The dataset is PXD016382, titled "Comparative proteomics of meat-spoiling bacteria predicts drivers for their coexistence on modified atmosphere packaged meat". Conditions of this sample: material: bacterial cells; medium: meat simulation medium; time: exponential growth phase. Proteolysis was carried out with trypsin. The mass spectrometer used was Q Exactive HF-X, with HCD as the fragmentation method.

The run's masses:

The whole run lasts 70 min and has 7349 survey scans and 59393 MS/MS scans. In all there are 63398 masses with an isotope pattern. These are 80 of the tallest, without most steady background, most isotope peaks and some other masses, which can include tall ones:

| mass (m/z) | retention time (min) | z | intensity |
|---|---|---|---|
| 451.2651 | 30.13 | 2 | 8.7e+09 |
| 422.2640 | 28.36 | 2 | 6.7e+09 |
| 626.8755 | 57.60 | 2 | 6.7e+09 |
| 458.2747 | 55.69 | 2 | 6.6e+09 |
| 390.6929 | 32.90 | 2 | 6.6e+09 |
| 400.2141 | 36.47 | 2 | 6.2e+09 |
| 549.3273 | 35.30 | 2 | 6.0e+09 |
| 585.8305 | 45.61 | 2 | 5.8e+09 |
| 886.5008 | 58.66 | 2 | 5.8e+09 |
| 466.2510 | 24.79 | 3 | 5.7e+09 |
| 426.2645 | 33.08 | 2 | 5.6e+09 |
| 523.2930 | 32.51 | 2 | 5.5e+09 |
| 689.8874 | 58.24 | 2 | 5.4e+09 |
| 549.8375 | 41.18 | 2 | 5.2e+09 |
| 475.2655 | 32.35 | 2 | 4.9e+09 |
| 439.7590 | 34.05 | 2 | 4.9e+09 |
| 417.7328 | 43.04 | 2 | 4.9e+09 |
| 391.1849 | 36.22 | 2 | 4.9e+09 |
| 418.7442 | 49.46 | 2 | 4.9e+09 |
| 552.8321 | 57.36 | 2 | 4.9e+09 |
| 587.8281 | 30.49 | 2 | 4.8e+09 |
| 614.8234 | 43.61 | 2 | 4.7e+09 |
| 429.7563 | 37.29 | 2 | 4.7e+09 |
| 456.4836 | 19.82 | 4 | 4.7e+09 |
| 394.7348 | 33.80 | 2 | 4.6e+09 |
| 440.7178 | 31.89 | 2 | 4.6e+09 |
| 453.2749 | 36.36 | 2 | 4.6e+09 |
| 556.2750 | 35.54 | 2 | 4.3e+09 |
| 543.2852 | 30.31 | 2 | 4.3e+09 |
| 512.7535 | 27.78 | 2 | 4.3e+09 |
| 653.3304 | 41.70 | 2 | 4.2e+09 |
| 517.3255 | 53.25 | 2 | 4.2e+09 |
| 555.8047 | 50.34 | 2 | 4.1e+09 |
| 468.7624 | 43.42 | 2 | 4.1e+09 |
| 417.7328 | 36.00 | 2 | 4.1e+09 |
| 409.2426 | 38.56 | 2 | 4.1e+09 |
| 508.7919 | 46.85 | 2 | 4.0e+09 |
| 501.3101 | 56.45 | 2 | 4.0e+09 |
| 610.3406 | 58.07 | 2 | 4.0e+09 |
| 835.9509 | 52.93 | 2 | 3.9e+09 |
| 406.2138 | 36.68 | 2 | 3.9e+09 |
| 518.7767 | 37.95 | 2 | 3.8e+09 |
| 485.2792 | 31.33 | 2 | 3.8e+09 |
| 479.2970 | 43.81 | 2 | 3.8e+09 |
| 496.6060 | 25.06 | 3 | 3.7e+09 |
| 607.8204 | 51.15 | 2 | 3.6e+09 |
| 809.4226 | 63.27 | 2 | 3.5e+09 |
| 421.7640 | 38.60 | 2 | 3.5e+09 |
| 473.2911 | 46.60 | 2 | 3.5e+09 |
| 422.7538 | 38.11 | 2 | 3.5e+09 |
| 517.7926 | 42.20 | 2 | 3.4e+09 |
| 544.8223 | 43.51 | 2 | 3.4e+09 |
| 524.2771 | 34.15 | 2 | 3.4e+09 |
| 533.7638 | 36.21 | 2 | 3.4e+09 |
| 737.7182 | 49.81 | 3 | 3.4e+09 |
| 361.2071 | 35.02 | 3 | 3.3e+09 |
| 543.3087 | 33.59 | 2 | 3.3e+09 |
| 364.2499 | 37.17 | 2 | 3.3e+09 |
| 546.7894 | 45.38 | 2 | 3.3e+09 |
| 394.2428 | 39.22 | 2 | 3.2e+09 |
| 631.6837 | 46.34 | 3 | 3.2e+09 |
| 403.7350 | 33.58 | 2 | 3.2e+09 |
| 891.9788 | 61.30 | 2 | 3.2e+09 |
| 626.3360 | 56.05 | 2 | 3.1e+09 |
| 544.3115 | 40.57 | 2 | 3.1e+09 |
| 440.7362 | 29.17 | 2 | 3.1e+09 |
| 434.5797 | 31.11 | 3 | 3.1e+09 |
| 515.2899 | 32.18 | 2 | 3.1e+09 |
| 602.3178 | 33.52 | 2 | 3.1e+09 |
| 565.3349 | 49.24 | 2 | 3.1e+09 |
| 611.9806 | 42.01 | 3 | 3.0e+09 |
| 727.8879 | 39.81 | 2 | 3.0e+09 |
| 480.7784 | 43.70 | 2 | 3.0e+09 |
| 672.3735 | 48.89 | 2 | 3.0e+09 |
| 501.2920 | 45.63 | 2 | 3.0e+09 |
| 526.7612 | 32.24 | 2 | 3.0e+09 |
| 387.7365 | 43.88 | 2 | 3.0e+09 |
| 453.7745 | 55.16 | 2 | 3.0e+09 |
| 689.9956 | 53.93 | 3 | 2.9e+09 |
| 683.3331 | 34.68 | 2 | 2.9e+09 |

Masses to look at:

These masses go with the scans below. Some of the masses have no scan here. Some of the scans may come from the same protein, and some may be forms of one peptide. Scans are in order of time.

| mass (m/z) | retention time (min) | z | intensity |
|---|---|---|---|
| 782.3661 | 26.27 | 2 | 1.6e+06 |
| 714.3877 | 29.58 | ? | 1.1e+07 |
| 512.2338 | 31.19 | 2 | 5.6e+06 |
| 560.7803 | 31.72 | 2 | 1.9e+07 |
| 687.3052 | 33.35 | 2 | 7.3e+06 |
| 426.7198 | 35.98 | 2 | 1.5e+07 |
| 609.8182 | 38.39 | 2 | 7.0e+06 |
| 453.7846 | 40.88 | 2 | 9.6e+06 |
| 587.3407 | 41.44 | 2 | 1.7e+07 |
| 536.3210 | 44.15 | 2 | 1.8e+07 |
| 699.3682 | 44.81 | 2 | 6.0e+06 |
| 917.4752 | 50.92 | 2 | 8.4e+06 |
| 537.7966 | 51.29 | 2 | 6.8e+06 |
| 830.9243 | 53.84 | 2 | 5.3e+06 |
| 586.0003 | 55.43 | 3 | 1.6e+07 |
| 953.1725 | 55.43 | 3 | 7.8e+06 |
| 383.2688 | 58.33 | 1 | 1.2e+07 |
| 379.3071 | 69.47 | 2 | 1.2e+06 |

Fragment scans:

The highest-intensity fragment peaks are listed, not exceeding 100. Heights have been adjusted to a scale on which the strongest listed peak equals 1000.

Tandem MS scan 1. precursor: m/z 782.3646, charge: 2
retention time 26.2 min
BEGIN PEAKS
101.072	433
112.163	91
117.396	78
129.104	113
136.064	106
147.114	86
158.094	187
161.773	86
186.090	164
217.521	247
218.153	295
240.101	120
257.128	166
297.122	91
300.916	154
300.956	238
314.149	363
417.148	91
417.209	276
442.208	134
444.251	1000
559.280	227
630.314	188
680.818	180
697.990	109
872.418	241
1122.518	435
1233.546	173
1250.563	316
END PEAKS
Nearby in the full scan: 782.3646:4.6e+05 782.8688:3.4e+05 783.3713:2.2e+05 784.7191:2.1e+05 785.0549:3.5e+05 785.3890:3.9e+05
Leading candidate: NAQQSYNQADPEAK - 0.99
From: Biotin/lipoyl-binding protein (KIJ12_03770, A0A9Q3XT46)
Annotation: immonium Q at 101.072 | y1-H2O at 129.104 | y1 at 147.114 | a2 at 158.094 | b2 at 186.090 | y2 at 218.153 | int QQ at 257.128 | b3-NH3 at 297.122 | b3 at 314.149 | b4 at 442.208 | y4 at 444.251 | y5 at 559.280 | y6 at 630.314 | y12-H2O++ at 680.818 | y8 at 872.418 | y10 at 1122.518 | y11-NH3 at 1233.546 | y11 at 1250.563

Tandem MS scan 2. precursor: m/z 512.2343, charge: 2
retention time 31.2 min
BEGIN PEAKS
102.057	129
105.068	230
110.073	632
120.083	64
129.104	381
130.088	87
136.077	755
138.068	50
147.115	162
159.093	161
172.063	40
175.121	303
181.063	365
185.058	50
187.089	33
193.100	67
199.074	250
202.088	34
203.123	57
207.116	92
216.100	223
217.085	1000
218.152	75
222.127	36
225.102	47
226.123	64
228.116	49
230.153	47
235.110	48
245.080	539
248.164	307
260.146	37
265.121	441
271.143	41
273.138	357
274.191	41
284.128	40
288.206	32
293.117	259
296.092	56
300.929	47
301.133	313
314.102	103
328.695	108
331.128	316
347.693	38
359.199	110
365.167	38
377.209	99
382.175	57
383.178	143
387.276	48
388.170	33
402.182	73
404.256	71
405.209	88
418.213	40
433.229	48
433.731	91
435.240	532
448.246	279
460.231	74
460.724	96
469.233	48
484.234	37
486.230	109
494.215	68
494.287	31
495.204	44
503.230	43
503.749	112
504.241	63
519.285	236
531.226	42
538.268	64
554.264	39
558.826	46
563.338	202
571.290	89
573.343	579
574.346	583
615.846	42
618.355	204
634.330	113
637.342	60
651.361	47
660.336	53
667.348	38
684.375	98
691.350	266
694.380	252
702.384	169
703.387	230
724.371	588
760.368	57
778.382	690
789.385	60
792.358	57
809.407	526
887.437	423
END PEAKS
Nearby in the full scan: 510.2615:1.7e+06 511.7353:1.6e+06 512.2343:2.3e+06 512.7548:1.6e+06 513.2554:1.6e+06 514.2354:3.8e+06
Leading candidate: DESGWAETK isolated at M+1 - 0.99
From: 2-deoxy-D-gluconate 3-dehydrogenase (C122C_1787, A0A9Q3SW98)
Annotation: immonium E at 102.057 | y1-H2O at 129.104 | y1-NH3 at 130.088 | y1 at 147.115 | immonium W at 159.093 | a2 at 217.085 | y2-H2O at 230.153 | b2 at 245.080 | y2 at 248.164 | b3-H2O at 314.102 | y3-H2O at 359.199 | y3 at 377.209 | int SGWA at 402.182 | y4 at 448.246 | y5 at 634.330 | y6 at 691.350 | y7-H2O at 760.368 | y7 at 778.382

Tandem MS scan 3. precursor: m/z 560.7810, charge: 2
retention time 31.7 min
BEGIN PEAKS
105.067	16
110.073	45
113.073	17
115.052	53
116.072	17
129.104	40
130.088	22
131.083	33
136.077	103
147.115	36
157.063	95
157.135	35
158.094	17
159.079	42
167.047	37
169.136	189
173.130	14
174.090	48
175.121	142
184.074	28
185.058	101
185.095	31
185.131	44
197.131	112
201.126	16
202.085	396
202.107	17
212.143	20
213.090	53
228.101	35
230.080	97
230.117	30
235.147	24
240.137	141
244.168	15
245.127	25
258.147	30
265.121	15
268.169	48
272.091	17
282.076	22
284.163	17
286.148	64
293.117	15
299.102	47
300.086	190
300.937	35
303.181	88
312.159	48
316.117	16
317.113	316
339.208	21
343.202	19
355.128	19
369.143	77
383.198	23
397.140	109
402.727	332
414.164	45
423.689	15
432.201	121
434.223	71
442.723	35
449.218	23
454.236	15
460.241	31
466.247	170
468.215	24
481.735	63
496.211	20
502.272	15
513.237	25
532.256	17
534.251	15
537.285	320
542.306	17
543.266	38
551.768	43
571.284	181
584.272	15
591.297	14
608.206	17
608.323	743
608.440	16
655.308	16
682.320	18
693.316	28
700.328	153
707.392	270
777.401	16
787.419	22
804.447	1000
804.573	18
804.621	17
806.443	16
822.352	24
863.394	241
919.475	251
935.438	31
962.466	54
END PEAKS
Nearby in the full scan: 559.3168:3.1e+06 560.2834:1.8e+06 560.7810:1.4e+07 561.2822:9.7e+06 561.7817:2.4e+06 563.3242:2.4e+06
Leading candidate: SNDPVAAYQR - 0.99
From: Orotidine 5'-phosphate decarboxylase (pyrF, A0A9Q3SX38)
Annotation: immonium Y at 136.077 | y1-NH3 at 158.094 | int PV-CO at 169.136 | a2 at 174.090 | y1 at 175.121 | b2-H2O at 184.074 | b2-NH3 at 185.058 | int DP-CO at 185.095 | int PV at 197.131 | b2 at 202.085 | int DP at 213.090 | int ND at 230.080 | int PVA at 268.169 | b3-H2O at 299.102 | b3-NH3 at 300.086 | y2 at 303.181 | int DPV at 312.159 | b3 at 317.113 | int PVAA at 339.208 | int DPVA at 383.198 | b4-NH3 at 397.140 | y7++ at 402.727 | b4 at 414.164 | y3-NH3 at 449.218 | y8++ at 460.241 | y3 at 466.247 | b5-NH3 at 496.211 | int PVAAY at 502.272 | b5 at 513.237 | y4 at 537.285 | b6 at 584.272 | y5-NH3 at 591.297 | y5 at 608.323 | b7 at 655.308 | y6 at 707.392 | y7-NH3 at 787.419 | y7 at 804.447 | y8 at 919.475

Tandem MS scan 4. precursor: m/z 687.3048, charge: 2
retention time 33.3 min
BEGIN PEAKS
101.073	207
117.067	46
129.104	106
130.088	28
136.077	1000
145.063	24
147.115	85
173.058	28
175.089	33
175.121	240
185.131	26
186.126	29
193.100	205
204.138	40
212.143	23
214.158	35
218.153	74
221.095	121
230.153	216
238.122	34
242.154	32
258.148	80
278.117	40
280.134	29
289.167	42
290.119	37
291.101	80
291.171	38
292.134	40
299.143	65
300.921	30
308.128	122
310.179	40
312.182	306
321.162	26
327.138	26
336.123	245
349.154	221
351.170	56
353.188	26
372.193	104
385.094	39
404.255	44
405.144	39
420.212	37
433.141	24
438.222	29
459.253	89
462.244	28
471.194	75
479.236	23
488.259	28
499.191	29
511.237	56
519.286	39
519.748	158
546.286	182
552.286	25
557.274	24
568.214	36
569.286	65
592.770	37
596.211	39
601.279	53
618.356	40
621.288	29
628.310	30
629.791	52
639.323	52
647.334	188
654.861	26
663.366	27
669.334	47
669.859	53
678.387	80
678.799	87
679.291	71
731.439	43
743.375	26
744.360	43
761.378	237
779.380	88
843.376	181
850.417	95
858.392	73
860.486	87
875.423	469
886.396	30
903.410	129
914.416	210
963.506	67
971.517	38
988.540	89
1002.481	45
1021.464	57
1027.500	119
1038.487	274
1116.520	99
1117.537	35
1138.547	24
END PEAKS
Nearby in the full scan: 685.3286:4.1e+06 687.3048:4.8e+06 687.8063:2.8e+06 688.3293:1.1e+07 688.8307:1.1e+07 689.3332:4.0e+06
Leading candidate: no peptide assigned

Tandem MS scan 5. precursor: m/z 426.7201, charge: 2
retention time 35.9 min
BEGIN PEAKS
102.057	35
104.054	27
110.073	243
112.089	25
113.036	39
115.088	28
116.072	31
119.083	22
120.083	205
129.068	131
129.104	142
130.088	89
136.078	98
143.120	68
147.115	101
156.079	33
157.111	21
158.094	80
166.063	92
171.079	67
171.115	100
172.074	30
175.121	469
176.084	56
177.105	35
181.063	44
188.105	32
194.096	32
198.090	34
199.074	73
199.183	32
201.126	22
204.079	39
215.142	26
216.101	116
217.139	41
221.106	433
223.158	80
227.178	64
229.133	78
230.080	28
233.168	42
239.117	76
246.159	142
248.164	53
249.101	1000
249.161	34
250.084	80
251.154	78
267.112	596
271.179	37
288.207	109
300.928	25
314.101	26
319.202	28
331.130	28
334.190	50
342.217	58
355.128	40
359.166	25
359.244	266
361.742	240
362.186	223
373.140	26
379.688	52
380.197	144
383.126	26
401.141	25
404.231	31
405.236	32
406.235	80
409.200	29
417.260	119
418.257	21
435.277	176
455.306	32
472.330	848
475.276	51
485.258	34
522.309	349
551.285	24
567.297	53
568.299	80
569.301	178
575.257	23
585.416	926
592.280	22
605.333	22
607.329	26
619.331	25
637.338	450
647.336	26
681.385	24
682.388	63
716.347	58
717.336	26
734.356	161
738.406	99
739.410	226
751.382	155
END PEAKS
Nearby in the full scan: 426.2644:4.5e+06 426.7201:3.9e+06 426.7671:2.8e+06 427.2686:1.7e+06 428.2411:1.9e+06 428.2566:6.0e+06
Leading candidate: TNDSFLR - 0.99
From: Orotidine 5'-phosphate decarboxylase (pyrF, A0A9Q3SX38)
Annotation: immonium R-NH3 at 112.089 | immonium F at 120.083 | y1-H2O at 157.111 | y1-NH3 at 158.094 | y1 at 175.121 | a2 at 188.105 | b2-H2O at 198.090 | b2-NH3 at 199.074 | b2 at 216.101 | y2-NH3 at 271.179 | y2 at 288.207 | b3-NH3 at 314.101 | b3 at 331.130 | y3 at 435.277 | y4 at 522.309 | y5-H2O at 619.331 | y5 at 637.338 | y6-NH3 at 734.356 | y6 at 751.382
Likely also present: EHILLAR (2+), giving y2 at 246.159 | b2 at 267.112 | y3 at 359.244 | b3 at 380.197 | y4 at 472.330 | y5 at 585.416

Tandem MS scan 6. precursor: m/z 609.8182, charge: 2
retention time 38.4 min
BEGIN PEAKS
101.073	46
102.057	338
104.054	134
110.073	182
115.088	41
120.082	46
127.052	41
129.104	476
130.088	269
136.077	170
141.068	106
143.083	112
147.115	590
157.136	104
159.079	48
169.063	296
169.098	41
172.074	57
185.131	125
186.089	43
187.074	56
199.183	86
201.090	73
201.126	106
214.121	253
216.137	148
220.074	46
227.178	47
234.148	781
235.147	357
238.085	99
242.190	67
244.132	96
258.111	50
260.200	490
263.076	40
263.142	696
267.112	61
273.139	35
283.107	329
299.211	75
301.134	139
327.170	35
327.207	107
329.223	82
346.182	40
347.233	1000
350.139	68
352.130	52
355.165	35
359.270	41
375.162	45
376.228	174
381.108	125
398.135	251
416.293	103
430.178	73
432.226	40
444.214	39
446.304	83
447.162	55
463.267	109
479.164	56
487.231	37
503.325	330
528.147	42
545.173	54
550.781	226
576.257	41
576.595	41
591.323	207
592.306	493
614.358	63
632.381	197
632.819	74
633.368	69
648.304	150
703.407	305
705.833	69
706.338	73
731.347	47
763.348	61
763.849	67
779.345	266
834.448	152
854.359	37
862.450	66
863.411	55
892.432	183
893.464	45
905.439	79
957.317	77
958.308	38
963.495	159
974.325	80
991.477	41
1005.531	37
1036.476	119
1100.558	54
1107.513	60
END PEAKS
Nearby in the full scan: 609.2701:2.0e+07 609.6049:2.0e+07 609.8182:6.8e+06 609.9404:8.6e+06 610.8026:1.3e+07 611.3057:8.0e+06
Leading candidate: AAALLMSENGGGK - 0.99
From: 2-deoxy-D-gluconate 3-dehydrogenase (C122C_1787, A0A9Q3SW98)
Annotation: immonium E at 102.057 | immonium M at 104.054 | a2 at 115.088 | y1-H2O at 129.104 | y1-NH3 at 130.088 | b2 at 143.083 | y1 at 147.115 | b3 at 214.121 | y3-NH3 at 244.132 | a4 at 299.211 | b4 at 327.207 | y5 at 432.226 | y7 at 648.304 | y8 at 779.345 | y9 at 892.432

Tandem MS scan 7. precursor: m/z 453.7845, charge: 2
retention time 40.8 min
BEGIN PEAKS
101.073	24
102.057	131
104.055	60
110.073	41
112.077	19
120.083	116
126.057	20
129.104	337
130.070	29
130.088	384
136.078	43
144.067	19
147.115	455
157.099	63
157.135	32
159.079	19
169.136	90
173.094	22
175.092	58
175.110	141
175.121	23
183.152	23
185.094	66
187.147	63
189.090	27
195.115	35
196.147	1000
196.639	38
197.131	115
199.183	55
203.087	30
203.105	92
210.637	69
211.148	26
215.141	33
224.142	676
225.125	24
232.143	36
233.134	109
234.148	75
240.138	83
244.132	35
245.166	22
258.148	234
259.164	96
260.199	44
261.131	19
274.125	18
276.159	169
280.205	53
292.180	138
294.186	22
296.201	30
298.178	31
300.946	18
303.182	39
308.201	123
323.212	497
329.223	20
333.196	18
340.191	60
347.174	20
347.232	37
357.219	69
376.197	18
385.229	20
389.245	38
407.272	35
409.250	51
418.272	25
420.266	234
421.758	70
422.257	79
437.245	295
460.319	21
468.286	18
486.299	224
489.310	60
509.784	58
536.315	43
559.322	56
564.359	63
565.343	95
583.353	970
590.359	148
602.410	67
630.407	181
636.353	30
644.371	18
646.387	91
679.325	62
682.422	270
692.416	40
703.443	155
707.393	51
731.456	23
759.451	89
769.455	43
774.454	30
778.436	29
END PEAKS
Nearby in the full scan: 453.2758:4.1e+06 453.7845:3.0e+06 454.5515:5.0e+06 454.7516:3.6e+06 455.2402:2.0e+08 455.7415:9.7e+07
Leading candidate: KKYPEIK isolated at M+1 - 0.40; alternatively KKYPELK isolated at M+1 - 0.40; alternatively none of these - 0.20
The I/L forms fit the peaks equally well.
From: endopeptidase La (CKN69_11155, A0A7Z8G405, Carnobacterium divergens)
Annotation under the best match: immonium E at 102.057 | y1-H2O at 129.104 | y1-NH3 at 130.088 | immonium Y at 136.078 | y1 at 147.115 | b4++ at 259.164 | y2 at 260.199 | y3 at 389.245 | b3 at 420.266 | y4-H2O at 468.286 | y4 at 486.299 | a6 at 731.456 | b6 at 759.451

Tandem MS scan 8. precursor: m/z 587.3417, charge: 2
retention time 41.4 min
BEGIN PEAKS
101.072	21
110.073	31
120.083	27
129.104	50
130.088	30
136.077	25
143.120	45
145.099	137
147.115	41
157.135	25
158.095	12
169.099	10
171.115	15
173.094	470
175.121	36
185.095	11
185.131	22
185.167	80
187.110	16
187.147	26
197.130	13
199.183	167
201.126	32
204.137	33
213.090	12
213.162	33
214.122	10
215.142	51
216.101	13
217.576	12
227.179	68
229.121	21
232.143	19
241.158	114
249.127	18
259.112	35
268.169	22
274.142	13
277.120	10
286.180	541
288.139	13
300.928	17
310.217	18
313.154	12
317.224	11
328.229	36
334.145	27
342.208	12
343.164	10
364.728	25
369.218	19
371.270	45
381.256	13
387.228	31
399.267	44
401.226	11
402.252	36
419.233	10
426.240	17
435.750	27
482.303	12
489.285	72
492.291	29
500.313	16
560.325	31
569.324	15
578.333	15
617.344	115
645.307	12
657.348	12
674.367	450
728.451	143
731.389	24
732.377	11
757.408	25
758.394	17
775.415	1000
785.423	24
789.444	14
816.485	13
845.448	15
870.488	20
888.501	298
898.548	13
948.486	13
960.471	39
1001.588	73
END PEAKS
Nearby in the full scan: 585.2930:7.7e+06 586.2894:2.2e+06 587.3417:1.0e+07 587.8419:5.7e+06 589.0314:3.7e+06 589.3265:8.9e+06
Leading candidate: TALITGGASGLGR - 0.99
From: 2-deoxy-D-gluconate 3-dehydrogenase (C122C_1787, A0A9Q3SW98)
Annotation: int GL-CO at 143.120 | a2 at 145.099 | int AL-CO at 157.135 | y1-NH3 at 158.095 | int GL at 171.115 | b2 at 173.094 | y1 at 175.121 | int AL at 185.131 | int IT-CO at 187.147 | int IT-H2O at 197.130 | int LI-CO at 199.183 | int IT at 215.142 | int TGG at 216.101 | int LI at 227.179 | y2 at 232.143 | b3-H2O at 268.169 | b3 at 286.180 | int LIT-H2O at 310.217 | int LIT at 328.229 | a4 at 371.270 | b4-H2O at 381.256 | b4 at 399.267 | y4 at 402.252 | y10-H2O++ at 435.750 | b5-H2O at 482.303 | y5 at 489.285 | y11-H2O++ at 492.291 | b5 at 500.313 | y6 at 560.325 | precursor-H2O++ at 578.333 | y7 at 617.344 | y8 at 674.367 | y9-H2O at 757.408 | y9-NH3 at 758.394 | y9 at 775.415 | y10-H2O at 870.488 | y10 at 888.501 | y11 at 1001.588

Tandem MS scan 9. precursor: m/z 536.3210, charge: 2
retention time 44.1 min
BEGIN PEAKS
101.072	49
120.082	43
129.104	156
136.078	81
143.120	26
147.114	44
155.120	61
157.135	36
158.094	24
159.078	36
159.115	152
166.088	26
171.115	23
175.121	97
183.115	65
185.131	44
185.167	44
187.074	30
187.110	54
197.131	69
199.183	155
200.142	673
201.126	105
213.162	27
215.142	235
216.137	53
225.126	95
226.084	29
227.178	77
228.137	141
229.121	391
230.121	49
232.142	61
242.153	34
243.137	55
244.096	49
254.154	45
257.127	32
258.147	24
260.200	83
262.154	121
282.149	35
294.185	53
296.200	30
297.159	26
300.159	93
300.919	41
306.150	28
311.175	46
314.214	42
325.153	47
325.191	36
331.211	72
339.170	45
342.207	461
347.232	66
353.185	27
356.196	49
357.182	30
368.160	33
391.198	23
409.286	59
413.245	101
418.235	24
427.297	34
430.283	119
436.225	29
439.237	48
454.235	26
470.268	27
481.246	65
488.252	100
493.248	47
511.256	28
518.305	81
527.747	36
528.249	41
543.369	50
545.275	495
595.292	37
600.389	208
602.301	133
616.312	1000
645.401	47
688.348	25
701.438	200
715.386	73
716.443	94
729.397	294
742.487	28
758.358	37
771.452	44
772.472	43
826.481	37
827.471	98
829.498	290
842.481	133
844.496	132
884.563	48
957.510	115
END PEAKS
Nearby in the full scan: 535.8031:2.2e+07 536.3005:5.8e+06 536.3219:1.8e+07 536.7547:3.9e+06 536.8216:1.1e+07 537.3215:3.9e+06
Leading candidate: ELGATGLVVGR - 0.99
From: Orotidine 5'-phosphate decarboxylase (pyrF, A0A9Q3SX38)
Annotation: y1-NH3 at 158.094 | y1 at 175.121 | a2 at 215.142 | b2-H2O at 225.126 | y2 at 232.142 | b2 at 243.137 | b3-H2O at 282.149 | b3 at 300.159 | y3 at 331.211 | b4-H2O at 353.185 | y4 at 430.283 | b5-H2O at 454.235 | b6-H2O at 511.256 | y5 at 543.369 | y6 at 600.389 | y7 at 701.438 | y8 at 772.472 | y9 at 829.498
Likely also present: IDLIAGPESR (2+), giving b2 at 229.121 | y2 at 262.154 | b3 at 342.207 | y3 at 391.198 | y4 at 488.252 | y5 at 545.275 | y6 at 616.312 | y7 at 729.397 | y8 at 842.481 | y9 at 957.510

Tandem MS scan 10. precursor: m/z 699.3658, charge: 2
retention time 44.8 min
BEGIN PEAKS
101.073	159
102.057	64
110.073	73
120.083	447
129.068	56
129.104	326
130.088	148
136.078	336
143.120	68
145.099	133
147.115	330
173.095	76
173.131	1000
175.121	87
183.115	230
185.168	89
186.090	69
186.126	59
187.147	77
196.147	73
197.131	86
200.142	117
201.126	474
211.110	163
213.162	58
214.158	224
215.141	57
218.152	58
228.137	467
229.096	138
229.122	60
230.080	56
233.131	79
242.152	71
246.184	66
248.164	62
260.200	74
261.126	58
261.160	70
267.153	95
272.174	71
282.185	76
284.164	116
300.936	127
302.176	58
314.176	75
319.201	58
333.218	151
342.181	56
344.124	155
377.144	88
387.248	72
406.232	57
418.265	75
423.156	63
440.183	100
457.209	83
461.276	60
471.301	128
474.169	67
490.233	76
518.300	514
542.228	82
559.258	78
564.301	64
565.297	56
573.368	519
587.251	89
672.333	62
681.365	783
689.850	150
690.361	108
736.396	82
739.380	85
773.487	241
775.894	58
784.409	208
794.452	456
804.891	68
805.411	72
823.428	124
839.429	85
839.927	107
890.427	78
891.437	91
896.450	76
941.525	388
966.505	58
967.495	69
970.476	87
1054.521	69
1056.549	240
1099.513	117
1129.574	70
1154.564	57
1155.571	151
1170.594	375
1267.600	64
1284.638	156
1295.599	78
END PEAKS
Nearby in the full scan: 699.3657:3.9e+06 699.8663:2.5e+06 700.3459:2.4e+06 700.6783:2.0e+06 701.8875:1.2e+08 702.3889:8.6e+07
Leading candidate: VNENFLYGQSVK - 0.90; alternatively VENNFLYGQSVK - 0.10
These differ by one swap of neighbours.
From: Biotin/lipoyl-binding protein (KIJ12_03770, A0A9Q3XT46)
Annotation under the best match: immonium Q at 101.073 | immonium E at 102.057 | immonium F at 120.083 | y1-H2O at 129.104 | y1-NH3 at 130.088 | immonium Y at 136.078 | y1 at 147.115 | a2 at 186.126 | y2 at 246.184 | y3 at 333.218 | b4-NH3 at 440.183 | b4 at 457.209 | y4 at 461.276 | y5 at 518.300 | b5-NH3 at 587.251 | y6 at 681.365 | precursor-H2O++ at 690.361 | y7 at 794.452 | y8 at 941.525

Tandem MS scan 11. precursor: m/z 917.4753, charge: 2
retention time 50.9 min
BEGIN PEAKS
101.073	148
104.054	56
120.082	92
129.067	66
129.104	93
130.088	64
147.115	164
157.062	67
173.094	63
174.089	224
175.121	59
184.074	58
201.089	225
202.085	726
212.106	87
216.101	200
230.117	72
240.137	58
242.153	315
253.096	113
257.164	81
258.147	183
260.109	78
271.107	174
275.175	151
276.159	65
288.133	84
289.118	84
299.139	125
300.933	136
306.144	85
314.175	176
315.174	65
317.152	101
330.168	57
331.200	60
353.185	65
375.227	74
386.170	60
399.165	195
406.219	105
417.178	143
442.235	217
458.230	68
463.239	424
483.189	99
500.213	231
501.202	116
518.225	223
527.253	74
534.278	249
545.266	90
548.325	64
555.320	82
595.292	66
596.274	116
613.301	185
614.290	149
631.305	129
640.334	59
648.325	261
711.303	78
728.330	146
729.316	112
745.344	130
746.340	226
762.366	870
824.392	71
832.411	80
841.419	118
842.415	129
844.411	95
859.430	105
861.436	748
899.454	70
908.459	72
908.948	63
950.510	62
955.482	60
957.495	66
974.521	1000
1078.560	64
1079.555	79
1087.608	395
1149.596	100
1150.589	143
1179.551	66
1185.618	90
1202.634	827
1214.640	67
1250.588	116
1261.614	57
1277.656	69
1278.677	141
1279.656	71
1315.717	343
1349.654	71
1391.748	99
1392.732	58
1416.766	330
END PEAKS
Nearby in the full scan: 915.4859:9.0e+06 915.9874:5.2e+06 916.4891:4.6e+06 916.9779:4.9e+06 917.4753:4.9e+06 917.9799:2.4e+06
Leading candidate: NSSQTLDILVNNAGMQK isolated at M+1 - 0.99
From: 2-deoxy-D-gluconate 3-dehydrogenase (C122C_1787, A0A9Q3SW98)
Annotation: immonium Q at 101.073 | immonium M at 104.054 | int AG at 129.067 | y1-H2O at 129.104 | y1-NH3 at 130.088 | y1 at 147.115 | a2 at 174.089 | b2-H2O at 184.074 | b2 at 202.085 | int QT-H2O at 212.106 | int SQ at 216.101 | int QT at 230.117 | y2-H2O at 257.164 | y2-NH3 at 258.147 | int MQ at 260.109 | b3-H2O at 271.107 | y2 at 275.175 | b3 at 289.118 | int SQT-H2O at 299.139 | int SQT at 317.152 | int TLD at 330.168 | b4-H2O at 399.165 | y3 at 406.219 | b4 at 417.178 | int QTLD at 458.230 | y4 at 463.239 | b5-H2O at 500.213 | b5-NH3 at 501.202 | b5 at 518.225 | y5 at 534.278 | b6-H2O at 613.301 | b6-NH3 at 614.290 | y6 at 648.325 | b7-H2O at 728.330 | b7-NH3 at 729.316 | y7-NH3 at 745.344 | b7 at 746.340 | y7 at 762.366 | b8-H2O at 841.419 | b8-H2O isotope at 842.415 | y8-NH3 at 844.411 | b8 at 859.430 | y8 at 861.436 | precursor-NH3++ at 908.459 | b9-NH3 at 955.482 | y9-NH3 at 957.495 | y9 at 974.521 | y10 at 1087.608 | b11 at 1185.618 | y11 at 1202.634 | y12 at 1315.717 | y13 at 1416.766

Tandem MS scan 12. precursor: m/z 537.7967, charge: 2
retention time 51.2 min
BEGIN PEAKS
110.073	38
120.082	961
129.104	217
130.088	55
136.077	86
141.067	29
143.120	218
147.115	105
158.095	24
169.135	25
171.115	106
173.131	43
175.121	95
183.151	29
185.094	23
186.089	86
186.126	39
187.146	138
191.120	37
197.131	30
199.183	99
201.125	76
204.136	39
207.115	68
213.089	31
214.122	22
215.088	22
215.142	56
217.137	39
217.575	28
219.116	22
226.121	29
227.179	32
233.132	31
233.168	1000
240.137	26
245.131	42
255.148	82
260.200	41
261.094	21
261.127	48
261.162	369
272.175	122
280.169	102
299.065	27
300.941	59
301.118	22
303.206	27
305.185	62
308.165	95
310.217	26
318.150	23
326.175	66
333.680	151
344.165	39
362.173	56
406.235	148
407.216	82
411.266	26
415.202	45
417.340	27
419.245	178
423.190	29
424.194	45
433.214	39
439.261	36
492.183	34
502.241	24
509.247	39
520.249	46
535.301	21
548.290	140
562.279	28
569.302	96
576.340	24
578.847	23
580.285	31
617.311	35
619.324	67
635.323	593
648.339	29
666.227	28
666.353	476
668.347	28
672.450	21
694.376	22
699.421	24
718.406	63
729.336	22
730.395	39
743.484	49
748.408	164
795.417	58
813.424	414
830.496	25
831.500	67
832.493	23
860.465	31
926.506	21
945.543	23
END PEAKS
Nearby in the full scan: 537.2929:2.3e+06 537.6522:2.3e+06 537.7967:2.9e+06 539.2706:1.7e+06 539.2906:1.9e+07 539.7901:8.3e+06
Leading candidate: FIFPYTASK isolated at M+1 - 0.99
From: 2-deoxy-D-gluconate 3-dehydrogenase (C122C_1787, A0A9Q3SW98)
Annotation: immonium F at 120.082 | y1-H2O at 129.104 | y1-NH3 at 130.088 | immonium Y at 136.077 | y1 at 147.115 | int FP-CO at 217.137 | int PY-CO at 233.132 | a2 at 233.168 | int FP at 245.131 | int PY at 261.127 | b2 at 261.162 | y3 at 305.185 | y6++ at 333.680 | int PYT-H2O at 344.165 | int PYT at 362.173 | y4 at 406.235 | y7++ at 407.216 | int YTAS at 423.190 | int PYTA at 433.214 | int FPYT at 509.247 | int PYTAS at 520.249 | y5 at 569.302 | y6-H2O at 648.339 | y6 at 666.353 | b5 at 668.347 | y7-H2O at 795.417 | y7 at 813.424 | y8 at 926.506

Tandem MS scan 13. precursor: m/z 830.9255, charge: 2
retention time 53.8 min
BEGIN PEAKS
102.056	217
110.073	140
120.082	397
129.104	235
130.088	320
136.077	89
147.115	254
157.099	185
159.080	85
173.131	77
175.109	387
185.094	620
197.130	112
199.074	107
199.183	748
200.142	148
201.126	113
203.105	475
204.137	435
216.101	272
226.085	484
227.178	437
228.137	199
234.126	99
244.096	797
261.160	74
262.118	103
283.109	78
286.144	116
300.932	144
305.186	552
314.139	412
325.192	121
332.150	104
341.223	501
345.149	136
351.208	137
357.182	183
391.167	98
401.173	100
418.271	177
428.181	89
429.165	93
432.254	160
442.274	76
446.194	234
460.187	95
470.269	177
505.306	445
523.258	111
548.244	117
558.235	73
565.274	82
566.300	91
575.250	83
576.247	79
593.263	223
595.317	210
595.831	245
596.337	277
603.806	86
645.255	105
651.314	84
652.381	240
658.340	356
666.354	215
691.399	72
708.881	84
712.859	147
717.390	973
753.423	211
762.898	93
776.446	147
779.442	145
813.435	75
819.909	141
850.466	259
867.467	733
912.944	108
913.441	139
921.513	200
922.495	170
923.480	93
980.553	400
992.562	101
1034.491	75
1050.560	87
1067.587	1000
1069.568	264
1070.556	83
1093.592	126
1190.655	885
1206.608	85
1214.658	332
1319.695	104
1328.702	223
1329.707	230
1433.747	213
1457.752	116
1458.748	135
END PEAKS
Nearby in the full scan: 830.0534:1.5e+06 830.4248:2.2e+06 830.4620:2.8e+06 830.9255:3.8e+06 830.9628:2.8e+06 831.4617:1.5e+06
Leading candidate: TTENFSINTFSLTGK isolated at M+1 - 0.99
From: 2-deoxy-D-gluconate 3-dehydrogenase (C122C_1787, A0A9Q3SW98)
Annotation: immonium E at 102.056 | immonium F at 120.082 | y1-H2O at 129.104 | y1-NH3 at 130.088 | y1 at 147.115 | a2 at 175.109 | b2-H2O at 185.094 | b2 at 203.105 | y2 at 204.137 | y3 at 305.186 | b3-H2O at 314.139 | b3 at 332.150 | int ENF at 391.167 | y4 at 418.271 | b4-H2O at 428.181 | b4-NH3 at 429.165 | b4 at 446.194 | y5 at 505.306 | b5-H2O at 575.250 | b5 at 593.263 | y6 at 652.381 | y7 at 753.423 | y8 at 867.467 | y9 at 980.553 | y10-NH3 at 1050.560 | y10 at 1067.587 | y11 at 1214.658 | y12 at 1328.702 | y12 isotope at 1329.707 | y13 at 1457.752 | y13 isotope at 1458.748

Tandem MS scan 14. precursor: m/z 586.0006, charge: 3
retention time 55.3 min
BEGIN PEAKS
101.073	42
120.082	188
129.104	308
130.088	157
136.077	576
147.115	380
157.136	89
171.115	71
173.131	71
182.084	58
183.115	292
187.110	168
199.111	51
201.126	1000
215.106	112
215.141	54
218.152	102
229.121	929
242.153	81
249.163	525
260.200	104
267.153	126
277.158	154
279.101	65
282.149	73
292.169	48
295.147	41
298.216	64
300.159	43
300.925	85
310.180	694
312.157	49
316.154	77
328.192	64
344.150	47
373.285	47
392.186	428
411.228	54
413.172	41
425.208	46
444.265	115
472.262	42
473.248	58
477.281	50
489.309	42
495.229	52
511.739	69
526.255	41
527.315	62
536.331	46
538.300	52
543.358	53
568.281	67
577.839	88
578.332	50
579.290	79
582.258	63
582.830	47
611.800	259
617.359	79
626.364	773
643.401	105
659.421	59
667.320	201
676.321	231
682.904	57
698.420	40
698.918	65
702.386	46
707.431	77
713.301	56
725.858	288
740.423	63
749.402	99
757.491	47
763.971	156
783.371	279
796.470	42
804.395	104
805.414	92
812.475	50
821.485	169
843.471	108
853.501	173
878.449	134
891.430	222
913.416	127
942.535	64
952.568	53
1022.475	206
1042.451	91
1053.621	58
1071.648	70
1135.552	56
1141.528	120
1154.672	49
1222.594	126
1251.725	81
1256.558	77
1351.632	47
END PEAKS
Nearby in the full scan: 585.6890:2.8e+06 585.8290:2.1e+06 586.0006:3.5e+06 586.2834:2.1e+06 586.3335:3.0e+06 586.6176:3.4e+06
Leading candidate: LYDIPTTVGHAVASIAK - 0.99
From: Orotidine 5'-phosphate decarboxylase (pyrF, A0A9Q3SX38)
Annotation: y1-H2O at 129.104 | y1-NH3 at 130.088 | immonium Y at 136.077 | y1 at 147.115 | y2-NH3 at 201.126 | y2 at 218.152 | int AVA at 242.153 | a2 at 249.163 | b2 at 277.158 | int PTT-H2O at 282.149 | int PTT at 300.159 | b3 at 392.186 | y5 at 489.309 | y11++ at 527.315 | y12++ at 577.839 | y13-H2O++ at 617.359 | y13++ at 626.364 | y7 at 659.421 | y14++ at 682.904 | y15++ at 740.423 | y8 at 796.470 | y9 at 853.501 | y10 at 952.568 | y11 at 1053.621 | y12 at 1154.672 | y13 at 1251.725

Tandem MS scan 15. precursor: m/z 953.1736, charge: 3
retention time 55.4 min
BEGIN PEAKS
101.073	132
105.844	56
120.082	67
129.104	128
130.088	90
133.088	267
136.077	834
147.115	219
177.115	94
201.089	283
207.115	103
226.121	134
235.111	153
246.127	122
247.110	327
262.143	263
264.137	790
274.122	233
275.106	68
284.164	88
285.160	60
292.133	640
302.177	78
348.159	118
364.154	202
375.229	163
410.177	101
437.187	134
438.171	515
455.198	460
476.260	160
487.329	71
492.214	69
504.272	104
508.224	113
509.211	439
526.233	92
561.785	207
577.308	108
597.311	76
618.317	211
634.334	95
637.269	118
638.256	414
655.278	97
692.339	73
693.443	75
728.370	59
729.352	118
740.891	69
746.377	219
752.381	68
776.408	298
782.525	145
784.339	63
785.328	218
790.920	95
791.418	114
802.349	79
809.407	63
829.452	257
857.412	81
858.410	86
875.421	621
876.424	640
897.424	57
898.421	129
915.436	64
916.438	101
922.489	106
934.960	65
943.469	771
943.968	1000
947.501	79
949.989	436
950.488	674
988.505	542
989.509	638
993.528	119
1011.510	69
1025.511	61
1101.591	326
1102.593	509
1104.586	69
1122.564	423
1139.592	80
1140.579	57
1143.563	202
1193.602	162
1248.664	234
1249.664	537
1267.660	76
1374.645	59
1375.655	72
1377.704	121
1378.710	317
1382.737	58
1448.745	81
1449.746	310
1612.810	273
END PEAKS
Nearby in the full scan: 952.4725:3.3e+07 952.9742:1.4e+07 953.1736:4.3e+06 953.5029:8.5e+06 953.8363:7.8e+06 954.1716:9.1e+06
Leading candidate: AYADALAVHNIQVNAIAPGYIDTPMTK - 0.99
From: 2-deoxy-D-gluconate 3-dehydrogenase (C122C_1787, A0A9Q3SW98)
Annotation: immonium Q at 101.073 | y1-H2O at 129.104 | y1-NH3 at 130.088 | immonium Y at 136.077 | y1 at 147.115 | a2 at 207.115 | b2 at 235.111 | y4 at 476.260 | b5 at 492.214 | y10++ at 561.785 | y5 at 577.308 | b12++ at 634.334 | y6 at 692.339 | b14++ at 740.891 | b15++ at 776.408 | precursor-NH3+++ at 947.501 | y9 at 1025.511 | y10 at 1122.564 | b11 at 1139.592 | y11 at 1193.602 | b12 at 1267.660
Likely also present: QYYAEFLIEQNELDK (2+), giving y2 at 262.143 | b2 at 292.133 | y3 at 375.229 | b3 at 455.198 | y4 at 504.272 | b4 at 526.233 | y5 at 618.317 | b5 at 655.278 | y6 at 746.377 | b6 at 802.349 | y7 at 875.421 | b7 at 915.436 | y8 at 988.505 | y9 at 1101.591 | y10 at 1248.664 | y11 at 1377.704 | y12 at 1448.745

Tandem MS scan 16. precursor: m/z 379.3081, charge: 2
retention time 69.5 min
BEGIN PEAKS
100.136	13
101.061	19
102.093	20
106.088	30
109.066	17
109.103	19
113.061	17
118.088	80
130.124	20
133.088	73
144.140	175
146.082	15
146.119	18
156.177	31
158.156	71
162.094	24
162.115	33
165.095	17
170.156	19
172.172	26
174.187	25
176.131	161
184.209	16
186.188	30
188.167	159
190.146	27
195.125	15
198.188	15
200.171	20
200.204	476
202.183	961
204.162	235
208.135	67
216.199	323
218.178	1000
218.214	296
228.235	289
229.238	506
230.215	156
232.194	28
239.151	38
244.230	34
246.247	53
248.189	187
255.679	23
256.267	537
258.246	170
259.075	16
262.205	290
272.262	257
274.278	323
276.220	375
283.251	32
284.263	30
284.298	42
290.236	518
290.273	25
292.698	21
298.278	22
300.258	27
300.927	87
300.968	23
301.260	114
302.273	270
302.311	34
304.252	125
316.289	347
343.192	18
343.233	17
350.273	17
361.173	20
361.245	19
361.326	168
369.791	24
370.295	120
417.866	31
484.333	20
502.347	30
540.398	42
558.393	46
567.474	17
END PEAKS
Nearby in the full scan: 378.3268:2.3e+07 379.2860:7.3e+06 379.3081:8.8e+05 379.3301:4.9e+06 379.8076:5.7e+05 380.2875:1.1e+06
Leading candidate: no peptide assigned

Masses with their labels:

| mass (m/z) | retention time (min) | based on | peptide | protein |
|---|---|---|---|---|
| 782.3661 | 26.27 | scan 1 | NAQQSYNQADPEAK | Biotin/lipoyl-binding protein (A0A9Q3XT46) |
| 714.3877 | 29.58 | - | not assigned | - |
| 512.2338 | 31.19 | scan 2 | DESGWAETK isolated at M+1 | 2-deoxy-D-gluconate 3-dehydrogenase (A0A9Q3SW98) |
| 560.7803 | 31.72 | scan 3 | SNDPVAAYQR | pyrF |
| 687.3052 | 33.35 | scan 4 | not assigned | - |
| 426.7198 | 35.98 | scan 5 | TNDSFLR | pyrF |
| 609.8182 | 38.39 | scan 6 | AAALLMSENGGGK | 2-deoxy-D-gluconate 3-dehydrogenase (A0A9Q3SW98) |
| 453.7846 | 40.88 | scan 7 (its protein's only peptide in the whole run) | KKYPEIK isolated at M+1 (I or L uncertain) | endopeptidase La (A0A7Z8G405) (rests on one peptide) |
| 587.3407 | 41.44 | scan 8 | TALITGGASGLGR | 2-deoxy-D-gluconate 3-dehydrogenase (A0A9Q3SW98) |
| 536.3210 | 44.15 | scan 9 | ELGATGLVVGR | pyrF |
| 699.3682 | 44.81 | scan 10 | VNENFLYGQSVK | Biotin/lipoyl-binding protein (A0A9Q3XT46) |
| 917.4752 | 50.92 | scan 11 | NSSQTLDILVNNAGMQK isolated at M+1 | 2-deoxy-D-gluconate 3-dehydrogenase (A0A9Q3SW98) |
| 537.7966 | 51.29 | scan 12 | FIFPYTASK isolated at M+1 | 2-deoxy-D-gluconate 3-dehydrogenase (A0A9Q3SW98) |
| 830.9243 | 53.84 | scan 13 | TTENFSINTFSLTGK isolated at M+1 | 2-deoxy-D-gluconate 3-dehydrogenase (A0A9Q3SW98) |
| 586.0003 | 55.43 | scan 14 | LYDIPTTVGHAVASIAK | pyrF |
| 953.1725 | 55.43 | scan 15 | AYADALAVHNIQVNAIAPGYIDTPMTK | 2-deoxy-D-gluconate 3-dehydrogenase (A0A9Q3SW98) |
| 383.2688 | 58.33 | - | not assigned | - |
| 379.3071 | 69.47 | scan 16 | not assigned | - |

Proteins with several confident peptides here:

- Scans 1 and 10: 2 peptides of Biotin/lipoyl-binding protein (KIJ12_03770, A0A9Q3XT46). These scans cover residues 128-141 and 266-277 of its 347 residues.
- Scans 2, 6, 8, 11, 12, 13 and 15: 7 peptides of 2-deoxy-D-gluconate 3-dehydrogenase (C122C_1787, A0A9Q3SW98). These scans cover residues 2-29, 48-56, 88-104, 133-145, 160-168 and 177-203 of its 259 residues.
- Scans 3, 5, 9 and 14: 4 peptides of Orotidine 5'-phosphate decarboxylase (pyrF, A0A9Q3SX38). These scans cover residues 64-80, 167-173, 199-209 and 214-223 of its 230 residues.